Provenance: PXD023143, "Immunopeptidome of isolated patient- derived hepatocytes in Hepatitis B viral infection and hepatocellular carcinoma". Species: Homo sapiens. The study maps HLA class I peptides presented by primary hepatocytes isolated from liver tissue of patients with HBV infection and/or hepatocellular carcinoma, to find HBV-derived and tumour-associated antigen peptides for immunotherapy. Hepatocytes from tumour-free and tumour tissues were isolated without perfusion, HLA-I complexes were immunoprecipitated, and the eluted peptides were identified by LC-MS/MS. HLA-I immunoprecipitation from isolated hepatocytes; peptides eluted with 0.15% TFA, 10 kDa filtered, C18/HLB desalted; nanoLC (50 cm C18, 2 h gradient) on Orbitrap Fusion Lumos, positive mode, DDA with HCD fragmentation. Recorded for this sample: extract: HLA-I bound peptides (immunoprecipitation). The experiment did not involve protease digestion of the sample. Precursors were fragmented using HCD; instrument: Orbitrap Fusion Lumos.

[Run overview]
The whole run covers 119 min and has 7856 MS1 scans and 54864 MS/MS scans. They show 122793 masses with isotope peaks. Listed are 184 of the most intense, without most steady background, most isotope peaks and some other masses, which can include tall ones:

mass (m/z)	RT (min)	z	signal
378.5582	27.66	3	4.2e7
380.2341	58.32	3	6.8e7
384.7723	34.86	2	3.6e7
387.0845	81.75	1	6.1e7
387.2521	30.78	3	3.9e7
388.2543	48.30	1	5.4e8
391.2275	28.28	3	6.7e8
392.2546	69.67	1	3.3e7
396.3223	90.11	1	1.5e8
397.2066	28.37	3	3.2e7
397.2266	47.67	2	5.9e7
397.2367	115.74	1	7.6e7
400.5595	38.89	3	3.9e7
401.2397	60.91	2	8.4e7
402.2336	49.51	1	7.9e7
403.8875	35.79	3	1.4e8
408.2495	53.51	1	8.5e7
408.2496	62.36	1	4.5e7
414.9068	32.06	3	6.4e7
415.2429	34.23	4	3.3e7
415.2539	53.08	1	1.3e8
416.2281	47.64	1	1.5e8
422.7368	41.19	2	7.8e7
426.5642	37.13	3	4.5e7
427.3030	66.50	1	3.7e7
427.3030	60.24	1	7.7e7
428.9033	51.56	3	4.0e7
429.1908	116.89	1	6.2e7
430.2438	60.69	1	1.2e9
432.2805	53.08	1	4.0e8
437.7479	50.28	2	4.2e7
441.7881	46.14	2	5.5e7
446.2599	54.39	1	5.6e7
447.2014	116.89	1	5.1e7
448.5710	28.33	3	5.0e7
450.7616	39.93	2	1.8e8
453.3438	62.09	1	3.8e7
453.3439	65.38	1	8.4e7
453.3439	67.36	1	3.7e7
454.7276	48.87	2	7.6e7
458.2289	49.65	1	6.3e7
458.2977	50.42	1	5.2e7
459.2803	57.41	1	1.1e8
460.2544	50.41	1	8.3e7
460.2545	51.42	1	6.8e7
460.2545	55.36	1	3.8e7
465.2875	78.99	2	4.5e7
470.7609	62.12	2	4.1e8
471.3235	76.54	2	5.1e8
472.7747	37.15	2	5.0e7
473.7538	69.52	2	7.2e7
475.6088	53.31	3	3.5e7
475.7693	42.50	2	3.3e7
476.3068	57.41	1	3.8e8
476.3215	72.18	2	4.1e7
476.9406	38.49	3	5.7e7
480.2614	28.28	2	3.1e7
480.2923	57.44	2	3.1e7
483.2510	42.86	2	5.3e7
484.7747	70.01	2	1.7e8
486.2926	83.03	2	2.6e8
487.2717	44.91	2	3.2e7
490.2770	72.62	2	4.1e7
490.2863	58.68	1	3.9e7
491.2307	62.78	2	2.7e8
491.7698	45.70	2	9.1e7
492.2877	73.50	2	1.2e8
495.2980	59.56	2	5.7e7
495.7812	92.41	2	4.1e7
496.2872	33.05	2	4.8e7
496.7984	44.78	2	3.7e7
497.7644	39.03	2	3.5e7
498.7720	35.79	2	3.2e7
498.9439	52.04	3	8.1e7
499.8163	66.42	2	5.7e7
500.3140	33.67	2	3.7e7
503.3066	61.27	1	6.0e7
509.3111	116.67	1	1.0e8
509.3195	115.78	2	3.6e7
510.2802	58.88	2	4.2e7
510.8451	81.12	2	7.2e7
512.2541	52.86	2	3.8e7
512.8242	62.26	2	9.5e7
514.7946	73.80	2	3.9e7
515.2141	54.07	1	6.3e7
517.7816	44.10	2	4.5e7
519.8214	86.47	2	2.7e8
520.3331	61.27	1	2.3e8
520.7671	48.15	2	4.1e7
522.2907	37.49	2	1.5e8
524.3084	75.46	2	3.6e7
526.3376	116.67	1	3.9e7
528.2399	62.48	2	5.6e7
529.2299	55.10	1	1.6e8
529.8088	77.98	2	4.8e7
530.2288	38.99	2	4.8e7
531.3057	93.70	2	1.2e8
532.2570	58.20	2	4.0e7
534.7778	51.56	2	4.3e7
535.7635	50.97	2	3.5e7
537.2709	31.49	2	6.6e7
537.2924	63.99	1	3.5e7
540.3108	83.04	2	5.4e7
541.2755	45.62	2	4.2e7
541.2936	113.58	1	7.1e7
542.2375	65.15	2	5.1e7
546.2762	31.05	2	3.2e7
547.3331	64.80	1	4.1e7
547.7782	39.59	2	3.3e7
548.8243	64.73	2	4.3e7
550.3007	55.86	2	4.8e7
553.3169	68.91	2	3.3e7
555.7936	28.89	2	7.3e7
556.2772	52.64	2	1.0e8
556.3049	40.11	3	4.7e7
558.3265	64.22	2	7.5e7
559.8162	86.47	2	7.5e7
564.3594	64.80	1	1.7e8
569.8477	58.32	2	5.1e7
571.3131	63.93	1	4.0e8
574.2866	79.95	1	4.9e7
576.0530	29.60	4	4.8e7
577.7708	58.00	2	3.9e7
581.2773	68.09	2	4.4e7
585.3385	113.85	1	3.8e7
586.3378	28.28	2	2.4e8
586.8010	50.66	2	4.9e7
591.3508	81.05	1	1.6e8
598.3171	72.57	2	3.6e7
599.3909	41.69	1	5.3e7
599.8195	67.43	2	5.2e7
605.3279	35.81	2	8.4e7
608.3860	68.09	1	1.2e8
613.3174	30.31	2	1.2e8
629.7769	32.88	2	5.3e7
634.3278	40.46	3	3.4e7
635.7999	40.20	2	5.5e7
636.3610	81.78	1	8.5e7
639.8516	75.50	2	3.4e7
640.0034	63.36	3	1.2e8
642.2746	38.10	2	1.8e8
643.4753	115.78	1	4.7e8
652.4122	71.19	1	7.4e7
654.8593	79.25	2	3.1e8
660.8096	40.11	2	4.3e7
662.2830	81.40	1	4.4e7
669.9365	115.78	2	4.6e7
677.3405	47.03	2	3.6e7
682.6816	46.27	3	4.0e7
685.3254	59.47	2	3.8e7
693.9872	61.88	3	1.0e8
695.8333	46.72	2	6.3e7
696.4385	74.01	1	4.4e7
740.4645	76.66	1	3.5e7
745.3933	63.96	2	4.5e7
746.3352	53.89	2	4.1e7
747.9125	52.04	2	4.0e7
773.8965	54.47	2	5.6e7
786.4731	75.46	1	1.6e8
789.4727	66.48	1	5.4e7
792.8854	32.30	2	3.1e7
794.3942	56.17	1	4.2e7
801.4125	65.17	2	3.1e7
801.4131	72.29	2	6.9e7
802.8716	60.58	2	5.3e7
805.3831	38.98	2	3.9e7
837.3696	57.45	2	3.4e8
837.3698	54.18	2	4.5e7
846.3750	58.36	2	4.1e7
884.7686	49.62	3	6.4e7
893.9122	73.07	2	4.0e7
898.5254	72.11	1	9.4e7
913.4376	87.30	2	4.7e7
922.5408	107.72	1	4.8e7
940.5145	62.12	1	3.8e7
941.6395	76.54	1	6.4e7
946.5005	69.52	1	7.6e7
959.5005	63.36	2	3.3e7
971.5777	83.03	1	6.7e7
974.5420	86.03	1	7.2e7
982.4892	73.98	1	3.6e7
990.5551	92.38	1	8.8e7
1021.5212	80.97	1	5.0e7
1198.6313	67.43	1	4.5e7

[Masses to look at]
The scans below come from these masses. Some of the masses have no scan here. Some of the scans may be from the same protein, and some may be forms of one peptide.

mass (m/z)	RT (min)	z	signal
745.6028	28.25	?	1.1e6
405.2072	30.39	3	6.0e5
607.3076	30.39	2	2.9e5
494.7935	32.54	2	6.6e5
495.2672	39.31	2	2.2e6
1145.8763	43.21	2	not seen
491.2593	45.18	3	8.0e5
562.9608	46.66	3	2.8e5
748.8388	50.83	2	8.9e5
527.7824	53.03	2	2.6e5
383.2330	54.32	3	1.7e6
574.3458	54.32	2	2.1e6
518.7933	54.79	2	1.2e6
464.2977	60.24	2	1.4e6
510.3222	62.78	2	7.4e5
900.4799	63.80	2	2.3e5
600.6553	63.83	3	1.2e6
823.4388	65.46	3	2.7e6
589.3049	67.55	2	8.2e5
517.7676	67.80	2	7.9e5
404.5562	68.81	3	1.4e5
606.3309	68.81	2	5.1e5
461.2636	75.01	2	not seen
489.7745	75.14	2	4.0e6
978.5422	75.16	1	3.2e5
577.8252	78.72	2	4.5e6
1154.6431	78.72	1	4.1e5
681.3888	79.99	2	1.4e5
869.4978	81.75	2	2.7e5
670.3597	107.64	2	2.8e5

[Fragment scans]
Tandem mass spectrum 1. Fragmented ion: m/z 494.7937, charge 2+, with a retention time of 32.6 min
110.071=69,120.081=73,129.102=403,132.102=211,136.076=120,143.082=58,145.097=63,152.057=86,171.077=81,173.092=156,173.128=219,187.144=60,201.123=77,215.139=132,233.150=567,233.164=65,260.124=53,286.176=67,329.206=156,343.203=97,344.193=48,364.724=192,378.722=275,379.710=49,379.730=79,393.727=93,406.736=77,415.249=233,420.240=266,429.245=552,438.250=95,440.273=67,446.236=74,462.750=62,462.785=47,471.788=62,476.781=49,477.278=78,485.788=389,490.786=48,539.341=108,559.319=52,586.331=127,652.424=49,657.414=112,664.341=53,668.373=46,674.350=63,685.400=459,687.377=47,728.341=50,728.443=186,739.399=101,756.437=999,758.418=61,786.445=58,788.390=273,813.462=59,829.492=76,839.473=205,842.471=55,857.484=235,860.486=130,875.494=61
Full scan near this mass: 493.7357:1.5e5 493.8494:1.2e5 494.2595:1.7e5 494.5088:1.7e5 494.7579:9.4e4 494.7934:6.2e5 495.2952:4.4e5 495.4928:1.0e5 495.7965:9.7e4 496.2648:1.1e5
ID: KTREAVATL
ID confidence: near certain, 99%
Lower-ranked matches: none
Labelled peaks: 132.102 = y1; 145.097 = int. AT-CO; 173.092 = int. AT; 215.139 = y2-H2O; 233.150 = y2; 286.176 = y3-H2O; 343.203 = b6^2; 378.722 = b7^2; 420.240 = b8-H2O^2; 429.245 = b8^2; 485.788 = precursor-H2O^2; 586.331 = b5; 668.373 = b6-NH3; 685.400 = b6; 728.443 = a7; 756.437 = b7; 829.492 = a8; 839.473 = b8-H2O; 842.471 = y8-H2O; 857.484 = b8; 860.486 = y8

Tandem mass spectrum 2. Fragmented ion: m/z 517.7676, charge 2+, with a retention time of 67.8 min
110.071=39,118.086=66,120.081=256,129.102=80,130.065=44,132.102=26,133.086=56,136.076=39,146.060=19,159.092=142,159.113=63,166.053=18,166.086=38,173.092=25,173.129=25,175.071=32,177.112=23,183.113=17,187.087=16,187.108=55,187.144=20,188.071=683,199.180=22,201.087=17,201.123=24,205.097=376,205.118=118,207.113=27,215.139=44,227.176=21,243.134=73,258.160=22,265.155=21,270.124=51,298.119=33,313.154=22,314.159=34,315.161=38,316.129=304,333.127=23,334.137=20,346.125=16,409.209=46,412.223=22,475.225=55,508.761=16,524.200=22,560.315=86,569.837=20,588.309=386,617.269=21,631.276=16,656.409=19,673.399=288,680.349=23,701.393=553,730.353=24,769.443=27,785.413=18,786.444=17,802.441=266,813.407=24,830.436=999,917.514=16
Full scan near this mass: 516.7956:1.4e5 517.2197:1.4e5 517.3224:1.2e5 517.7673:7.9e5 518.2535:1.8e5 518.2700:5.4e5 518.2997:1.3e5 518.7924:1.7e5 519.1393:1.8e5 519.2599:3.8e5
ID: RSSSGLLEW
ID confidence: very likely, 90%
Lower-ranked matches: none
Labelled peaks: 159.092 = imm(W); 175.071 = int. SS; 187.087 = y1-H2O; 199.180 = int. LL-CO; 205.097 = y1; 215.139 = int. LE-CO; 227.176 = int. LL; 243.134 = int. LE; 316.129 = y2-H2O; 334.137 = y2; 475.225 = b5; 508.761 = precursor-H2O^2; 560.315 = a6; 588.309 = b6; 673.399 = a7; 701.393 = b7; 802.441 = a8; 813.407 = b8-NH3; 830.436 = b8

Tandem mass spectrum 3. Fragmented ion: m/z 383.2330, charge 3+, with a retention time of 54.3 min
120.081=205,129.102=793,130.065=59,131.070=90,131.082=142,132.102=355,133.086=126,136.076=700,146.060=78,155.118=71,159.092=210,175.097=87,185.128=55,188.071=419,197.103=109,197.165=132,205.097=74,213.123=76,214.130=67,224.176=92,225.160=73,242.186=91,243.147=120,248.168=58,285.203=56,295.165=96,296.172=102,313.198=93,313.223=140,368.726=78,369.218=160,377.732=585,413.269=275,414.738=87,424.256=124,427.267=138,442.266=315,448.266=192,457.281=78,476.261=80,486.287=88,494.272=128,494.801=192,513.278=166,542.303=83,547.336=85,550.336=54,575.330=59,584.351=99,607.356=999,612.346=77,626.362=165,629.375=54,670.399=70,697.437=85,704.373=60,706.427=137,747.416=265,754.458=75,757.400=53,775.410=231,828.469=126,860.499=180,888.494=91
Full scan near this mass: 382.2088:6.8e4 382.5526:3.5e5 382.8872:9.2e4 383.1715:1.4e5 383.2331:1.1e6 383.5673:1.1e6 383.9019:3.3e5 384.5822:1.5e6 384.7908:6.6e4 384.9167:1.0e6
ID: KLAEVGRVYL
ID confidence: near certain, 99%
Lower-ranked matches: none
Labelled peaks: 132.102 = y1; 136.076 = imm(Y); 185.128 = int. LA; 213.123 = b4-NH3^2; 214.130 = int. GR; 224.176 = b2-H2O; 225.160 = b2-NH3; 242.186 = b2; 295.165 = y2; 313.198 = int. VGR; 313.223 = b3; 368.726 = b7-H2O^2; 369.218 = b7-NH3^2; 377.732 = b7^2; 424.256 = b4-H2O; 427.267 = b8^2; 442.266 = b4; 476.261 = int. GRVY; 550.336 = y4; 607.356 = y5; 706.427 = y6; 754.458 = b7; 888.494 = y8-H2O

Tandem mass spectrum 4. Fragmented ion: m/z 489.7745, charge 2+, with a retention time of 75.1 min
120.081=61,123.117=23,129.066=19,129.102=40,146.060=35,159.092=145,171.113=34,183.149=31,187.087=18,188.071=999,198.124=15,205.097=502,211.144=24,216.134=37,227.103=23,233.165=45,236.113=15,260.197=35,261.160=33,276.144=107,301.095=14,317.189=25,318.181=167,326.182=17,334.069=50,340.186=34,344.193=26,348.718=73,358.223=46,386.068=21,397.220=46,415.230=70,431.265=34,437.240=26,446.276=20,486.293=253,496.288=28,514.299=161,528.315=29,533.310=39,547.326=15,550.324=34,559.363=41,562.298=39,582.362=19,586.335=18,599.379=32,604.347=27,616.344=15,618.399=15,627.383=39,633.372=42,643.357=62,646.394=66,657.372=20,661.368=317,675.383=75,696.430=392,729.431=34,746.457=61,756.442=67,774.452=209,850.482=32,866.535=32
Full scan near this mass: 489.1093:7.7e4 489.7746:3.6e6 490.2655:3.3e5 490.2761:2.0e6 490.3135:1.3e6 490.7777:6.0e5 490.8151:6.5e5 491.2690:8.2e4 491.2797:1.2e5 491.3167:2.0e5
ID: GASKAVFLW
ID confidence: near certain, 99%
Lower-ranked matches: none
Labelled peaks: 120.081 = imm(F); 129.066 = b2; 159.092 = imm(W); 187.087 = y1-H2O; 205.097 = y1; 318.181 = y2; 326.182 = b4-H2O; 344.193 = b4; 397.220 = b5-H2O; 415.230 = b5; 431.265 = int. AVFL; 446.276 = int. KAVF; 496.288 = b6-H2O; 514.299 = b6; 633.372 = a7; 643.357 = b7-H2O; 661.368 = b7; 746.457 = a8; 756.442 = b8-H2O; 774.452 = b8; 850.482 = y7

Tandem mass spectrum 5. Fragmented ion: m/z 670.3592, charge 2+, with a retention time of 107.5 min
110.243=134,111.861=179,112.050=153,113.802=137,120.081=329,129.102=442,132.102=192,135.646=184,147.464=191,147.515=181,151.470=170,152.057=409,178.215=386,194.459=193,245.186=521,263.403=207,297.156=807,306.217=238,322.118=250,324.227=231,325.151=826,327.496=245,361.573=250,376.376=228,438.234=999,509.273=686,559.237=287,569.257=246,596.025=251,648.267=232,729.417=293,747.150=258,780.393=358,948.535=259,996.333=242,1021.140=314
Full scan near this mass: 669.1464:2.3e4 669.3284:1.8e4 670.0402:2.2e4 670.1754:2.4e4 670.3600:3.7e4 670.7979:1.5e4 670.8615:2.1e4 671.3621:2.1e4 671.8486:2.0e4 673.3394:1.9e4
ID: [-17.0265]-QGGVLAGDVTDVLL
ID confidence: very likely, 90%
Lower-ranked matches: none
Labelled peaks: 132.102 = y1; 245.186 = y2; 297.156 = a4; 325.151 = b4; 438.234 = b5; 509.273 = b6; 780.393 = b9

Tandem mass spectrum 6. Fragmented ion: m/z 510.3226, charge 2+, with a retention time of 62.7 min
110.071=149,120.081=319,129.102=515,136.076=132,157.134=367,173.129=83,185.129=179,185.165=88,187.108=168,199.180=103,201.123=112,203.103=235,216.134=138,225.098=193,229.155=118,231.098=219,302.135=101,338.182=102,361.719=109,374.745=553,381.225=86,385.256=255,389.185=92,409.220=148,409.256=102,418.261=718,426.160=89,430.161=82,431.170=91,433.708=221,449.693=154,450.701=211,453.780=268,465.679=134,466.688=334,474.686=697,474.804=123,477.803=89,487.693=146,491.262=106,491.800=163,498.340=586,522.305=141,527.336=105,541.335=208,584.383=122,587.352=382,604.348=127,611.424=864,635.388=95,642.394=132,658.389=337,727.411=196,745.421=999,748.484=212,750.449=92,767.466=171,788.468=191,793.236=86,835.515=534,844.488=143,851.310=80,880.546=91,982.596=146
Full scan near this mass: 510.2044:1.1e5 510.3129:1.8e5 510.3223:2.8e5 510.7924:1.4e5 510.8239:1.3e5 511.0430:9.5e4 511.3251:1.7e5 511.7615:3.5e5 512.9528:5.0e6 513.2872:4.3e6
ID: ALSHLLPRL
ID confidence: near certain, 99%
Lower-ranked matches: none
Labelled peaks: 110.071 = imm(H); 157.134 = a2; 185.129 = b2; 338.182 = int. LSH; 374.745 = y6^2; 381.225 = a4; 385.256 = y3; 409.220 = b4; 409.256 = y7-H2O^2; 418.261 = y7^2; 474.804 = y8^2; 498.340 = y4; 522.305 = b5; 611.424 = y5; 635.388 = b6; 748.484 = y6; 835.515 = y7

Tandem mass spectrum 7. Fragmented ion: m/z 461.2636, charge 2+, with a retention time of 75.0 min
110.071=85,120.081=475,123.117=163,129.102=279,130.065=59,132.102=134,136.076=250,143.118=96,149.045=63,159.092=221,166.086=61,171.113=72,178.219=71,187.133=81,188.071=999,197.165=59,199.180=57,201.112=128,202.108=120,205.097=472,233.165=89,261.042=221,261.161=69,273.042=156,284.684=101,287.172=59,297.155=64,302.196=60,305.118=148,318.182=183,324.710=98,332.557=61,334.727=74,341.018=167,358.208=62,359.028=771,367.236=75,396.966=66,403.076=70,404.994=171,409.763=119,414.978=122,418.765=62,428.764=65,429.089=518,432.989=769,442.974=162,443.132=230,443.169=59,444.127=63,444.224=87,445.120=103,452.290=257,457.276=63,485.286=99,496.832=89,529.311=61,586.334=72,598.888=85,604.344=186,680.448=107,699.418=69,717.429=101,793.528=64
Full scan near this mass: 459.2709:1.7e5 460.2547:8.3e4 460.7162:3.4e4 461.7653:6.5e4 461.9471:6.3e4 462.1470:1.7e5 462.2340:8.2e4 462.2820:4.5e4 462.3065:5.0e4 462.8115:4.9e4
Compared with scan 4, the neutral mass is about 57.02 Da lighter. The peaks in common include that scan's y1 and y2. Moved by the same mass: scan 4's b4 to 287.172 (b3 here), b5 to 358.208 (b4 here), b6 to 457.276 (b5 here), b7 to 604.344 (b6 here), b8 to 717.429 (b7 here).
ID: ASKAVFLW
ID confidence: very likely, 90%
Lower-ranked matches: none
Labelled peaks: 120.081 = imm(F); 159.092 = imm(W); 205.097 = y1; 287.172 = b3; 318.182 = y2; 358.208 = b4; 457.276 = b5; 586.334 = b6-H2O; 604.344 = b6; 699.418 = b7-H2O; 717.429 = b7

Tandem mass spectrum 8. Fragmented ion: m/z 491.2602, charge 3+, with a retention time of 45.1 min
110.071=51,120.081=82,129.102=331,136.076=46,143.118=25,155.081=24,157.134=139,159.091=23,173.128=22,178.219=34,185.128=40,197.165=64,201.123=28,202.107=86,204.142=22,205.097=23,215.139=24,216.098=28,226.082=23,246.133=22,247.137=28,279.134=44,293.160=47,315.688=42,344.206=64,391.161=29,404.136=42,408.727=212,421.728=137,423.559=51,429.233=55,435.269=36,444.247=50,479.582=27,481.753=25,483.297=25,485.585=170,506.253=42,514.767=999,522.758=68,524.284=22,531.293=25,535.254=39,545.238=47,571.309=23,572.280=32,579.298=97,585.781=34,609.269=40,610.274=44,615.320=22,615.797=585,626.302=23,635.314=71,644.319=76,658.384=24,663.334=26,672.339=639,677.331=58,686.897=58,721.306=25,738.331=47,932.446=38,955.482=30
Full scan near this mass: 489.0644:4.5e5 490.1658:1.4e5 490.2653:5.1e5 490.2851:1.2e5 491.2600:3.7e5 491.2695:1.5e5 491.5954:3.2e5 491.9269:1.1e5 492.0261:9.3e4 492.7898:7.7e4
ID: KLSDPDEVARRW
ID confidence: near certain, 99%
Lower-ranked matches: none
Labelled peaks: 159.091 = imm(W); 173.128 = int. LS-CO; 201.123 = int. LS; 205.097 = y1; 344.206 = y5^2; 408.727 = y6^2; 444.247 = b4; 485.585 = precursor-NH3^3; 506.253 = y8-NH3^2; 514.767 = y8^2; 571.309 = y4-NH3; 572.280 = y9^2; 615.797 = y10^2; 663.334 = y11-H2O^2; 672.339 = y11^2; 955.482 = b9

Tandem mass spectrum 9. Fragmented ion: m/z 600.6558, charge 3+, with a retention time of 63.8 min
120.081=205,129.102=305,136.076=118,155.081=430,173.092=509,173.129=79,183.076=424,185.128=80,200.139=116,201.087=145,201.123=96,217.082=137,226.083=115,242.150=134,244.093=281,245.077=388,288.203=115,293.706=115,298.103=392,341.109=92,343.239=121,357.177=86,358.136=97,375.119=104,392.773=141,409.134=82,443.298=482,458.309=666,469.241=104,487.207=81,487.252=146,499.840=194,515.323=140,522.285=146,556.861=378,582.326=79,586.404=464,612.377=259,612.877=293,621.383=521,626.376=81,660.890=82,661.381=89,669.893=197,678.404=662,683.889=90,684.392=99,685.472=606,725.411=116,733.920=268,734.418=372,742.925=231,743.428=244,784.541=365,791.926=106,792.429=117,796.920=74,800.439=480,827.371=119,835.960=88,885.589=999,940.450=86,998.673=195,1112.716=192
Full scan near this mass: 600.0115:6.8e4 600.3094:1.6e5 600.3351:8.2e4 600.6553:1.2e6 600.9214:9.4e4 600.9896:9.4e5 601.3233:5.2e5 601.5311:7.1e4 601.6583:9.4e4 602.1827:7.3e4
ID: EADENENITVVKGIRL
ID confidence: near certain, 99%
Lower-ranked matches: none
Labelled peaks: 173.092 = a2; 173.129 = int. TV-CO; 183.076 = b2-H2O; 201.087 = b2; 201.123 = int. TV; 217.082 = int. DE-CO; 226.083 = int. EN-H2O; 244.093 = int. EN; 245.077 = int. DE; 288.203 = y2; 293.706 = y5^2; 298.103 = b3-H2O; 343.239 = y6^2; 357.177 = int. ENI; 358.136 = int. NEN; 392.773 = y7^2; 443.298 = y8^2; 458.309 = y4; 499.840 = y9^2; 556.861 = y10^2; 586.404 = y5; 612.377 = y11-H2O^2; 612.877 = y11-H2O^2 iso1; 621.383 = y11^2; 669.893 = y12-NH3^2; 678.404 = y12^2; 685.472 = y6; 733.920 = y13-H2O^2; 734.418 = y13-NH3^2; 742.925 = y13^2; 743.428 = y13^2 iso1; 784.541 = y7; 791.926 = y14-NH3^2; 792.429 = y14-NH3^2 iso1; 800.439 = y14^2; 835.960 = y15^2; 885.589 = y8; 998.673 = y9; 1112.716 = y10

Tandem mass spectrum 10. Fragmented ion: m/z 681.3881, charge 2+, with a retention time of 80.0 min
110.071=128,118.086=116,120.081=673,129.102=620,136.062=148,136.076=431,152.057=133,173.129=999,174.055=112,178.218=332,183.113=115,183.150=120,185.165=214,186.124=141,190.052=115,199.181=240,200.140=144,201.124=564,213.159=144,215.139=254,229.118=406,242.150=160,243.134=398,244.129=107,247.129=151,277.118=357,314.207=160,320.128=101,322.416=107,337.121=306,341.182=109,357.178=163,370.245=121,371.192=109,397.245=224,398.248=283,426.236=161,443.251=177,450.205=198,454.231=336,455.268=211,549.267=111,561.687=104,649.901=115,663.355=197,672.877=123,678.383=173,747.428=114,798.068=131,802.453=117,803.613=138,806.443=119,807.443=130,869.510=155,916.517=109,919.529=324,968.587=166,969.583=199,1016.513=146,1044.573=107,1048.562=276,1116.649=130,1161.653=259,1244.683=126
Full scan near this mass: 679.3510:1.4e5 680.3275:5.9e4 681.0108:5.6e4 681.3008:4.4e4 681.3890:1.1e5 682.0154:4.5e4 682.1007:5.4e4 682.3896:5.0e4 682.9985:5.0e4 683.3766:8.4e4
ID: SILEIQKGVFEV
ID confidence: near certain, 99%
Lower-ranked matches: none
Labelled peaks: 118.086 = y1; 120.081 = imm(F); 173.129 = a2; 183.113 = b2-H2O; 201.124 = b2; 229.118 = y2-H2O; 247.129 = y2; 314.207 = b3; 370.245 = int. IQK; 371.192 = int. EIQ; 443.251 = b4; 672.877 = precursor-NH3^2; 678.383 = y6; 806.443 = y7; 869.510 = b8; 919.529 = y8; 968.587 = b9; 969.583 = b9 iso1; 1048.562 = y9; 1161.653 = y10; 1244.683 = b11

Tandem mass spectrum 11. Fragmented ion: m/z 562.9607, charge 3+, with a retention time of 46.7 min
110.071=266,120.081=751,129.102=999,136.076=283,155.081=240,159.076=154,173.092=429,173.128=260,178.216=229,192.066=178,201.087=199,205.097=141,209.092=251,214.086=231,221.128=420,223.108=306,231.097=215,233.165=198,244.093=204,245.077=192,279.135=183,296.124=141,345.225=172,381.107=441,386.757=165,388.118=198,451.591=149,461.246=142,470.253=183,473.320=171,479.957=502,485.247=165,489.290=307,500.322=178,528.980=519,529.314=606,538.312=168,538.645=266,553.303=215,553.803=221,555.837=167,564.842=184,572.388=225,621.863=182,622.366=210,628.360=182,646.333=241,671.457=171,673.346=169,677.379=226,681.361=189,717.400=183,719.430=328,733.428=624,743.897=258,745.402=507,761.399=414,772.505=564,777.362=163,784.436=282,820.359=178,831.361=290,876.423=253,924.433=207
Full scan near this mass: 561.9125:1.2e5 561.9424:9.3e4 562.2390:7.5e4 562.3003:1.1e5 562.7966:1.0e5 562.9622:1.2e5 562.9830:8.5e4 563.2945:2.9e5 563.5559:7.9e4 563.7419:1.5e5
Compared with scan 9, this peptide measures about 113.09 Da lighter. Shared peaks include scan 9's b2. Moved by the same mass: scan 9's y4 to 345.225 (y3 here), y5 to 473.320 (y4 here), y6 to 572.388 (y5 here), y7 to 671.457 (y6 here), y8 to 772.505 (y7 here).
ID: EADENENITVVKGIR
ID confidence: near certain, 99%
Lower-ranked matches: none
Labelled peaks: 173.092 = a2; 201.087 = b2; 345.225 = y3; 386.757 = y7^2; 473.320 = y4; 500.322 = y9^2; 555.837 = y10-H2O^2; 564.842 = y10^2; 572.388 = y5; 621.863 = y11^2; 622.366 = y11^2 iso1; 671.457 = y6; 677.379 = y12-H2O^2; 743.897 = y13^2; 772.505 = y7

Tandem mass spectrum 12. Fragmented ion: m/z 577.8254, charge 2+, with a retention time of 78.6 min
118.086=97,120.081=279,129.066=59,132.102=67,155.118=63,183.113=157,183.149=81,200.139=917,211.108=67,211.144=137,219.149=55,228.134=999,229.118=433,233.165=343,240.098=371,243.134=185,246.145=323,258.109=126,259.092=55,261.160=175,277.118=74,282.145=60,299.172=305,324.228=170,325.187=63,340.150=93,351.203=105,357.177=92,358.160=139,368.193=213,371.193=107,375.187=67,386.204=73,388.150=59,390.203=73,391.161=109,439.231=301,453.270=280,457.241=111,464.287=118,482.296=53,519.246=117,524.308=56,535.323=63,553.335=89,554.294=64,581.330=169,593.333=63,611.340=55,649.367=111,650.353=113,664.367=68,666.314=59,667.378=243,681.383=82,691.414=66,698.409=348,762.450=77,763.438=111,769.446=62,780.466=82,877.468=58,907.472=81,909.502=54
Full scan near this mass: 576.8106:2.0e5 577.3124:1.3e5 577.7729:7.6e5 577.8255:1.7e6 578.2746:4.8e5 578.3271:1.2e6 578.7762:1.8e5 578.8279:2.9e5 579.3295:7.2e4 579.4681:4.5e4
ID: NLASAPLLEQV
ID confidence: near certain, 99%
Lower-ranked matches: none
Labelled peaks: 118.086 = y1; 183.149 = int. PL-CO; 200.139 = a2; 211.108 = b2-NH3; 211.144 = int. PL; 228.134 = b2; 229.118 = y2-NH3; 240.098 = int. EQ-H2O; 243.134 = int. LE; 246.145 = y2; 258.109 = int. EQ; 282.145 = b3-NH3; 299.172 = b3; 324.228 = int. PLL; 357.177 = y3-H2O; 358.160 = y3-NH3; 368.193 = b4-H2O; 371.193 = int. LEQ; 375.187 = y3; 386.204 = b4; 439.231 = b5-H2O; 453.270 = int. PLLE; 457.241 = b5; 554.294 = b6; 581.330 = int. PLLEQ; 649.367 = b7-H2O; 650.353 = b7-NH3; 667.378 = b7; 681.383 = y6-NH3; 698.409 = y6; 762.450 = b8-H2O; 763.438 = b8-NH3; 769.446 = y7; 780.466 = b8; 909.502 = b9

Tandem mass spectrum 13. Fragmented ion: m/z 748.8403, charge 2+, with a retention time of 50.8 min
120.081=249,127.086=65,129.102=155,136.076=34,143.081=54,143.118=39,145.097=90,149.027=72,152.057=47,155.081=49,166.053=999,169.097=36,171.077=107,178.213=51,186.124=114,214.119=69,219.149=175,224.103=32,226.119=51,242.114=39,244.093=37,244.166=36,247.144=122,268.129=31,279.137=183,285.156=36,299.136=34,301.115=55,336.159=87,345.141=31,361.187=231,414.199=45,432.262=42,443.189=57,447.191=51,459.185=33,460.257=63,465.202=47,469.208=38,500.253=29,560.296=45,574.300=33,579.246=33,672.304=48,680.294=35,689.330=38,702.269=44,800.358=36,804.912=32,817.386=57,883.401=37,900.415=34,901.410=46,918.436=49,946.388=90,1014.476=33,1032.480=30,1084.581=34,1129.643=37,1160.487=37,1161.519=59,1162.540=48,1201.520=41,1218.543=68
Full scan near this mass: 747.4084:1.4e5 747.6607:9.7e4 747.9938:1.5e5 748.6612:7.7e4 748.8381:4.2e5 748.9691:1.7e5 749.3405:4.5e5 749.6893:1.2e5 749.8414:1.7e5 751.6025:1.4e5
ID: none found

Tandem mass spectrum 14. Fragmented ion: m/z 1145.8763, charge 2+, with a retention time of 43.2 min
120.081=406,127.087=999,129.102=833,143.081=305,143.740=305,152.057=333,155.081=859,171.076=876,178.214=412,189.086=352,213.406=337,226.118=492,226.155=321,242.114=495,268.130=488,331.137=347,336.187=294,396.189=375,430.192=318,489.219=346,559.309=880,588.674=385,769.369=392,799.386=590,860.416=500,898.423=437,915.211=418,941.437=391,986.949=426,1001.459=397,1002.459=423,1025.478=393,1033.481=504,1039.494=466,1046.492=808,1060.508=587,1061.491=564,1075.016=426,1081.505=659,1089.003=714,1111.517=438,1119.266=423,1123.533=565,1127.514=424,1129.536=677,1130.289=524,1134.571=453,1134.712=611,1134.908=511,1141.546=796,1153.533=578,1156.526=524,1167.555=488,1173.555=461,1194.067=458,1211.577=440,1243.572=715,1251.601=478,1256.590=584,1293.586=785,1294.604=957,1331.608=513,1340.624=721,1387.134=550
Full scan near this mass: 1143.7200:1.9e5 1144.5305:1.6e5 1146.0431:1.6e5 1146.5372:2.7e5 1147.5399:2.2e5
ID: no reliable match

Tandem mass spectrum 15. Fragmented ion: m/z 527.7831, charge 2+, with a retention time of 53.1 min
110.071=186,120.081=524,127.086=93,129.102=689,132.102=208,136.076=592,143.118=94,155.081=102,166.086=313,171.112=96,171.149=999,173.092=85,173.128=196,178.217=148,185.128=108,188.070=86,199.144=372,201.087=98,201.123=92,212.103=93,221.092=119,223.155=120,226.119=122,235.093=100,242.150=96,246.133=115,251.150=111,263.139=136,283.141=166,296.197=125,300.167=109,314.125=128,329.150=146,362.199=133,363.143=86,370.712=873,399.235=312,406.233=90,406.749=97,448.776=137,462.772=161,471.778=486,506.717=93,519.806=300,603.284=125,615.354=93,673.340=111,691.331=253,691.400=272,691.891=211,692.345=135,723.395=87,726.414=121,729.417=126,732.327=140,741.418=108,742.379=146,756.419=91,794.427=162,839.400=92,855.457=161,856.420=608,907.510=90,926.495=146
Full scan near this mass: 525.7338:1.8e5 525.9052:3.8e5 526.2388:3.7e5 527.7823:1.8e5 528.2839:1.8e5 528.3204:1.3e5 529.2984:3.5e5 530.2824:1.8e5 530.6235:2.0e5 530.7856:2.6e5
ID: unassigned

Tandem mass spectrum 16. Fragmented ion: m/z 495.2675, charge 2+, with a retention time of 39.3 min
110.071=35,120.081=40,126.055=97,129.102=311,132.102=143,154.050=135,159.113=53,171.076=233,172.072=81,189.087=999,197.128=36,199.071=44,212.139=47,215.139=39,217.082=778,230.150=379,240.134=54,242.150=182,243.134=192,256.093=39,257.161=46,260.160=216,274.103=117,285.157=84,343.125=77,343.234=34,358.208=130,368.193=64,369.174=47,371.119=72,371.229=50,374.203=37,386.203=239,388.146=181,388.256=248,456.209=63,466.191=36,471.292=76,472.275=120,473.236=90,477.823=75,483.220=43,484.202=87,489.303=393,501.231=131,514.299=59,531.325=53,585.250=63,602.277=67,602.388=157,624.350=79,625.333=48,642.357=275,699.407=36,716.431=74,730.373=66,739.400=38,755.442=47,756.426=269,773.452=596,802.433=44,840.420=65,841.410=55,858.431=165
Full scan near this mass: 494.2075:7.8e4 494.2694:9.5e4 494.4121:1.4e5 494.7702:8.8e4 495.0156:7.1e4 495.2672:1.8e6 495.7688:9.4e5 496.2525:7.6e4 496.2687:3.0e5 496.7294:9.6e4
ID: SEGNITKQL
ID confidence: near certain, 99%
Lower-ranked matches: none
Labelled peaks: 132.102 = y1; 172.072 = int. GN; 189.087 = a2; 197.128 = int. IT-H2O; 199.071 = b2-H2O; 212.139 = int. TK-H2O; 215.139 = int. IT; 217.082 = b2; 230.150 = int. TK; 242.150 = y2-H2O; 243.134 = y2-NH3; 256.093 = b3-H2O; 257.161 = int. KQ; 260.160 = y2; 274.103 = b3; 285.157 = int. GNI; 343.234 = int. ITK; 358.208 = int. TKQ; 371.119 = b4-NH3; 371.229 = y3-NH3; 386.203 = int. GNIT; 388.146 = b4; 388.256 = y3; 471.292 = y4-H2O; 472.275 = y4-NH3; 473.236 = a5; 483.220 = b5-H2O; 484.202 = b5-NH3; 489.303 = y4; 501.231 = b5; 585.250 = b6-NH3; 602.277 = b6; 602.388 = y5; 699.407 = y6-NH3; 716.431 = y6; 730.373 = b7; 755.442 = y7-H2O; 756.426 = y7-NH3; 773.452 = y7; 840.420 = b8-H2O; 841.410 = b8-NH3; 858.431 = b8

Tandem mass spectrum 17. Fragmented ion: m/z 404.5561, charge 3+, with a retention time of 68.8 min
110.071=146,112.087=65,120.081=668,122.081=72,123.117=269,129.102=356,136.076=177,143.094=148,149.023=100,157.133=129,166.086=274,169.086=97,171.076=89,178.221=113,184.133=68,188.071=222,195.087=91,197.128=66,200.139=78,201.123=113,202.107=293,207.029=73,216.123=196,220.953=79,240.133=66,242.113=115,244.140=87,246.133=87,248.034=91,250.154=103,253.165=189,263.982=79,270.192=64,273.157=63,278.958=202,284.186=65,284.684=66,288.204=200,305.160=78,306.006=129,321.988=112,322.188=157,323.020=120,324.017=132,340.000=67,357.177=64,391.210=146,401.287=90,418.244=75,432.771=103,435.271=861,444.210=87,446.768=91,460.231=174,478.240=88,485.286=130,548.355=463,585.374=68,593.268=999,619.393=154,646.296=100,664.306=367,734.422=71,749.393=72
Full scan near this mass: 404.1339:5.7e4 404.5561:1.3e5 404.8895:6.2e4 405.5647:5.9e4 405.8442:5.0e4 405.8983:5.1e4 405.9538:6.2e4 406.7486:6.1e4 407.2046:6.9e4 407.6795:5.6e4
ID: RSFSDALIRF
ID confidence: near certain, 99%
Lower-ranked matches: none
Labelled peaks: 112.087 = imm(R-NH3); 120.081 = imm(F); 166.086 = y1; 244.140 = b2; 270.192 = int. IR; 305.160 = y2-NH3; 322.188 = y2; 391.210 = b3; 418.244 = y3-NH3; 435.271 = y3; 460.231 = b4-H2O; 478.240 = b4; 548.355 = y4; 593.268 = b5; 619.393 = y5; 646.296 = b6-H2O; 664.306 = b6; 734.422 = y6

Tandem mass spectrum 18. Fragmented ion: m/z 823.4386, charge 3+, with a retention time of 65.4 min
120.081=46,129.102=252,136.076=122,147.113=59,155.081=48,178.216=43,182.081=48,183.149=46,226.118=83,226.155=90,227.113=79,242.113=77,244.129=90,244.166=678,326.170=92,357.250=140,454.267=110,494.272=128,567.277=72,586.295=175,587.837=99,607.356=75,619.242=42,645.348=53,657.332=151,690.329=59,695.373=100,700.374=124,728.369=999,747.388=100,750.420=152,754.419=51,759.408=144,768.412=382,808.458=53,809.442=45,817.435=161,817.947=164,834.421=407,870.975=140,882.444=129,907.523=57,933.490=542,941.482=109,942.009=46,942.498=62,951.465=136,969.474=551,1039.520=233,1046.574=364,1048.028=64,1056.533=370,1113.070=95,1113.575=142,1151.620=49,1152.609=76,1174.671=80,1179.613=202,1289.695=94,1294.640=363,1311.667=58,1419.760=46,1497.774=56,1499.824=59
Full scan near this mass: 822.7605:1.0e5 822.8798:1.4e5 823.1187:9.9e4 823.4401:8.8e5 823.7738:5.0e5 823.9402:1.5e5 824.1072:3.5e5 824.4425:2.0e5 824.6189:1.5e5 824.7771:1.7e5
ID: no peptide assigned

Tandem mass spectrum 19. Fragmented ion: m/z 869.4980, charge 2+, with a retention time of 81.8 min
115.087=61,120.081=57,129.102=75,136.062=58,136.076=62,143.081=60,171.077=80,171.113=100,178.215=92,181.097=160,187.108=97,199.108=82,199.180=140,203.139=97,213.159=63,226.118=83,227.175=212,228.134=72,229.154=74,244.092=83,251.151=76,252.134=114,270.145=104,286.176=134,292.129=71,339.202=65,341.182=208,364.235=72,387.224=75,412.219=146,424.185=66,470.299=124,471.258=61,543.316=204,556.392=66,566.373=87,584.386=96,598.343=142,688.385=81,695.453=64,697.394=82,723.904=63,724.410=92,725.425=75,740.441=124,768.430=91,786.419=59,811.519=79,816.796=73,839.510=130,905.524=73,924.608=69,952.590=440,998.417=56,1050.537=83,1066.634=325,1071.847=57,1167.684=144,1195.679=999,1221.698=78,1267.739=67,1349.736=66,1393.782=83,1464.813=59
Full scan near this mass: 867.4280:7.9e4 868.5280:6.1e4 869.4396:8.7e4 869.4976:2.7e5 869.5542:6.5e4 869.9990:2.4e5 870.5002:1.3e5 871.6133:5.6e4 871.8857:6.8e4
ID: SGLNVLRVINEPTAAAL
ID confidence: near certain, 99%
Lower-ranked matches: none
Labelled peaks: 115.087 = int. AA-CO; 143.081 = int. AA; 171.113 = int. GL; 181.097 = int. PT-H2O; 199.108 = int. PT; 203.139 = y2; 213.159 = int. VL; 228.134 = int. LN; 244.092 = int. NE; 252.134 = int. PTA-H2O; 270.145 = int. PTA; 341.182 = int. PTAA; 412.219 = int. PTAAA; 471.258 = b5; 543.316 = y6; 598.343 = b11^2; 688.385 = b13-H2O^2; 697.394 = b13^2; 723.904 = b14-H2O^2; 724.410 = b14-H2O^2 iso1; 740.441 = b7; 768.430 = b15^2; 811.519 = a8; 839.510 = b8; 952.590 = b9; 1066.634 = b10; 1167.684 = a11; 1195.679 = b11; 1267.739 = y12; 1393.782 = b13; 1464.813 = b14

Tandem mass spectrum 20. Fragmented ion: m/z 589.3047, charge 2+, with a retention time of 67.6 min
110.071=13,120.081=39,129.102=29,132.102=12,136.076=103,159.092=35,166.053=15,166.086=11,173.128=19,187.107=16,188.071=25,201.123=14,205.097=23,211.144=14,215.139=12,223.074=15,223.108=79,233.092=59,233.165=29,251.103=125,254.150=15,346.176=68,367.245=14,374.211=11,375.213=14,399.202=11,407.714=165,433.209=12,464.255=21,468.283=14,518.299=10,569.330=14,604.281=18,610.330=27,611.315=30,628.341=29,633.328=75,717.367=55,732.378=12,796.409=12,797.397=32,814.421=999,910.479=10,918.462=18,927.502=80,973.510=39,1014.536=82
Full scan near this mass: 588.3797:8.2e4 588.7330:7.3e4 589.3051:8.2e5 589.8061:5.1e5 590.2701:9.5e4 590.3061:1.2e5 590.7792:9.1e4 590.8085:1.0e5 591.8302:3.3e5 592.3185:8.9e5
ID: YSIPLRENW
ID confidence: near certain, 99%
Lower-ranked matches: none
Labelled peaks: 136.076 = imm(Y); 159.092 = imm(W); 173.128 = int. SI-CO; 201.123 = int. SI; 205.097 = y1; 211.144 = int. IP; 223.108 = a2; 233.092 = b2-H2O; 251.103 = b2; 346.176 = b3-H2O; 367.245 = int. PLR; 399.202 = y6-NH3^2; 407.714 = y6^2; 464.255 = y7^2; 604.281 = y4; 610.330 = int. PLREN; 717.367 = y5; 796.409 = y6-H2O; 797.397 = y6-NH3; 814.421 = y6; 910.479 = y7-NH3; 927.502 = y7; 973.510 = b8; 1014.536 = y8

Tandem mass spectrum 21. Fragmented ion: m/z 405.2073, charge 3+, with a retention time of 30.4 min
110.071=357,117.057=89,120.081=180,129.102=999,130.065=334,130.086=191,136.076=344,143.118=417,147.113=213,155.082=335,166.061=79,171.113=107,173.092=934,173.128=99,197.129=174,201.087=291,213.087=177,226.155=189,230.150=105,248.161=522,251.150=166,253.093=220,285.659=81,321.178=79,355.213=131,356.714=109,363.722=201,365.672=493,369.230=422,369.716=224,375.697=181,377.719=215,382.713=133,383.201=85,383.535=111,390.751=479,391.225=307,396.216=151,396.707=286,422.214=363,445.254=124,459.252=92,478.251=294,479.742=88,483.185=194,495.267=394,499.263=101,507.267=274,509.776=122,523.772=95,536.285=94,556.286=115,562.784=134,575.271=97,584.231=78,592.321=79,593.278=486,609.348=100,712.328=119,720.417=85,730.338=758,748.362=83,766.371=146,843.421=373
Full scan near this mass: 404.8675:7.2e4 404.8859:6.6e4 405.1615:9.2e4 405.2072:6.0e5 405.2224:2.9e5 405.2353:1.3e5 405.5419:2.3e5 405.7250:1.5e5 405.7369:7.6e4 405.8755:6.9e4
ID: AEGIIHDTETK
ID confidence: near certain, 99%
Lower-ranked matches: none
Labelled peaks: 110.071 = imm(H); 129.102 = y1-H2O; 130.086 = y1-NH3; 147.113 = y1; 173.092 = a2; 201.087 = b2; 230.150 = y2-H2O; 248.161 = y2; 365.672 = y6^2; 422.214 = y7^2; 478.251 = y4; 483.185 = int. HDTE; 507.267 = y9^2; 562.784 = y10-H2O^2; 575.271 = y5-H2O; 593.278 = y5; 712.328 = y6-H2O; 730.338 = y6; 843.421 = y7

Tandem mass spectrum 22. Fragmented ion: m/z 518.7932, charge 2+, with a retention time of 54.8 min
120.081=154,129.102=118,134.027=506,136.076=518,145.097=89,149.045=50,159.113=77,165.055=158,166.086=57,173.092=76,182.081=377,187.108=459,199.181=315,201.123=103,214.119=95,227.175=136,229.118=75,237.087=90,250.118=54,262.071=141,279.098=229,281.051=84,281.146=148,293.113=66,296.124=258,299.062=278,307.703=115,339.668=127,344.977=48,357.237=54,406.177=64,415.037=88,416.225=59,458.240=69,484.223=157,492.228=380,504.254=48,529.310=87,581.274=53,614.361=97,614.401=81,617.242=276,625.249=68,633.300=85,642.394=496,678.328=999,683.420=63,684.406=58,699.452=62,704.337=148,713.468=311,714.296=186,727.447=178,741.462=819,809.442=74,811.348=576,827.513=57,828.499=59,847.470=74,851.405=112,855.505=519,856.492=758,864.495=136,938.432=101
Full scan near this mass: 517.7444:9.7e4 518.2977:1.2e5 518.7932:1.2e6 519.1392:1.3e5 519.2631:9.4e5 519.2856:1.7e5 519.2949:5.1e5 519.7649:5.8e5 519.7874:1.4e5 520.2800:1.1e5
ID: ATSRLLVNY
ID confidence: near certain, 99%
Lower-ranked matches: none
Labelled peaks: 136.076 = imm(Y); 145.097 = a2; 173.092 = b2; 182.081 = y1; 279.098 = y2-NH3; 296.124 = y2; 416.225 = b4; 529.310 = b5; 614.401 = a6; 642.394 = b6; 713.468 = a7; 741.462 = b7; 827.513 = a8; 847.470 = y7-NH3; 855.505 = b8; 864.495 = y7

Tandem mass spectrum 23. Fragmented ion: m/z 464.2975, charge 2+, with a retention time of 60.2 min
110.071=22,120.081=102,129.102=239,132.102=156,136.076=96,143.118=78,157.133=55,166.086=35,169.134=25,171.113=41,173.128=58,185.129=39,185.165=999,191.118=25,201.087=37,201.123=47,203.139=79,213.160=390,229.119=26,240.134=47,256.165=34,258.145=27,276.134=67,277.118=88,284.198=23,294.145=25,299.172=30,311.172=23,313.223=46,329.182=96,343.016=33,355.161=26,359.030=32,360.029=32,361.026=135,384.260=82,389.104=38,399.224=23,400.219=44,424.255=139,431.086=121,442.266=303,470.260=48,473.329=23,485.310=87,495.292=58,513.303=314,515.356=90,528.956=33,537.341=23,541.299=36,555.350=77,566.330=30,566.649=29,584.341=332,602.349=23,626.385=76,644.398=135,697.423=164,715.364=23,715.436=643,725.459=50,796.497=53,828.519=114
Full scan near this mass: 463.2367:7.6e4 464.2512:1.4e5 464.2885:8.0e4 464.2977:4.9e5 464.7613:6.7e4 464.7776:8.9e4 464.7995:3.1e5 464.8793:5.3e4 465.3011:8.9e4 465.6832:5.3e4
ID: VLAEKLAAI
ID confidence: very likely, 95%
Lower-ranked matches: none
Labelled peaks: 132.102 = y1; 185.129 = y2-H2O; 185.165 = a2; 201.087 = int. AE; 203.139 = y2; 213.160 = b2; 240.134 = int. EK-H2O; 256.165 = y3-H2O; 258.145 = int. EK; 284.198 = b3; 311.172 = int. AEK-H2O; 313.223 = int. KLA; 329.182 = int. AEK; 384.260 = int. KLAA; 442.266 = int. LAEK; 515.356 = y5; 626.385 = y6-H2O; 644.398 = y6; 697.423 = y7-H2O; 715.436 = y7; 725.459 = b7; 796.497 = b8; 828.519 = y8

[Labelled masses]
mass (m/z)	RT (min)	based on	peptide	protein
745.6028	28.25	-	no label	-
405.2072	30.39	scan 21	AEGIIHDTETK	HSPA9
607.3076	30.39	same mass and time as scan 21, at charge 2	AEGIIHDTETK	HSPA9
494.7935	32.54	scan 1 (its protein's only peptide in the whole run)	KTREAVATL	STAG1 (rests on one peptide)
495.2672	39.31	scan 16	SEGNITKQL	RIPOR2
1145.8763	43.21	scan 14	no label	-
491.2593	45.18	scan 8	KLSDPDEVARRW	ETS1
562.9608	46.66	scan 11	EADENENITVVKGIR	CHCHD3
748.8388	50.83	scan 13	no label	-
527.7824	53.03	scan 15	no label	-
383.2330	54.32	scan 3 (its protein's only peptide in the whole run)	KLAEVGRVYL	ITGA2B (rests on one peptide)
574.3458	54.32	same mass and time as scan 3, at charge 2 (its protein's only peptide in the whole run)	KLAEVGRVYL	ITGA2B (rests on one peptide)
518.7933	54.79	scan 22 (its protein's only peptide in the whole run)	ATSRLLVNY	GALC (rests on one peptide)
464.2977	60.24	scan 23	VLAEKLAAI	PLEC
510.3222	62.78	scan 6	ALSHLLPRL	EXOC3L1
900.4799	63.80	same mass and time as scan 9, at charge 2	EADENENITVVKGIRL	CHCHD3
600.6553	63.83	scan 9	EADENENITVVKGIRL	CHCHD3
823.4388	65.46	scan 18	no label	-
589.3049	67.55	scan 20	YSIPLRENW	DPY19L4
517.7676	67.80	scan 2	RSSSGLLEW	HNRNPL
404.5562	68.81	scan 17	RSFSDALIRF	EXOC3L1
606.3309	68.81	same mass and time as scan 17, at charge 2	RSFSDALIRF	EXOC3L1
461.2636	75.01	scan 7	ASKAVFLW	WSB1
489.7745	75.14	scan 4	GASKAVFLW	WSB1
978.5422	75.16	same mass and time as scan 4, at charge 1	GASKAVFLW	WSB1
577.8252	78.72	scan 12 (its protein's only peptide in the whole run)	NLASAPLLEQV	CYP27A1 (rests on one peptide)
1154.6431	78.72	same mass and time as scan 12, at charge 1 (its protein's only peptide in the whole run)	NLASAPLLEQV	CYP27A1 (rests on one peptide)
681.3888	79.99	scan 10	SILEIQKGVFEV	HSPA9
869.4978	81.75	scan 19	SGLNVLRVINEPTAAAL	HSPA9
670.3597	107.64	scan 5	[-17.0265]-QGGVLAGDVTDVLL	HSPA9

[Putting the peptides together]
- Scans 4 and 7: 2 peptides of WD repeat and SOCS box-containing protein 1 (WSB1, Q9Y6I7). These scans cover residues 233-241 of its 421 residues.
- Scans 5, 10, 19 and 21: 4 peptides of Stress-70 protein, mitochondrial (HSPA9, P38646). These scans cover residues 212-228, 253-264, 424-437 and 585-595 of its 679 residues.
- Scans 6 and 17: 2 peptides of Exocyst complex component 3-like protein (EXOC3L1, Q86VI1). These scans cover residues 132-140 and 461-470 of its 746 residues.
- Scans 9 and 11: 2 peptides of MICOS complex subunit MIC19 (CHCHD3, Q9NX63). These scans cover residues 13-28 of its 227 residues.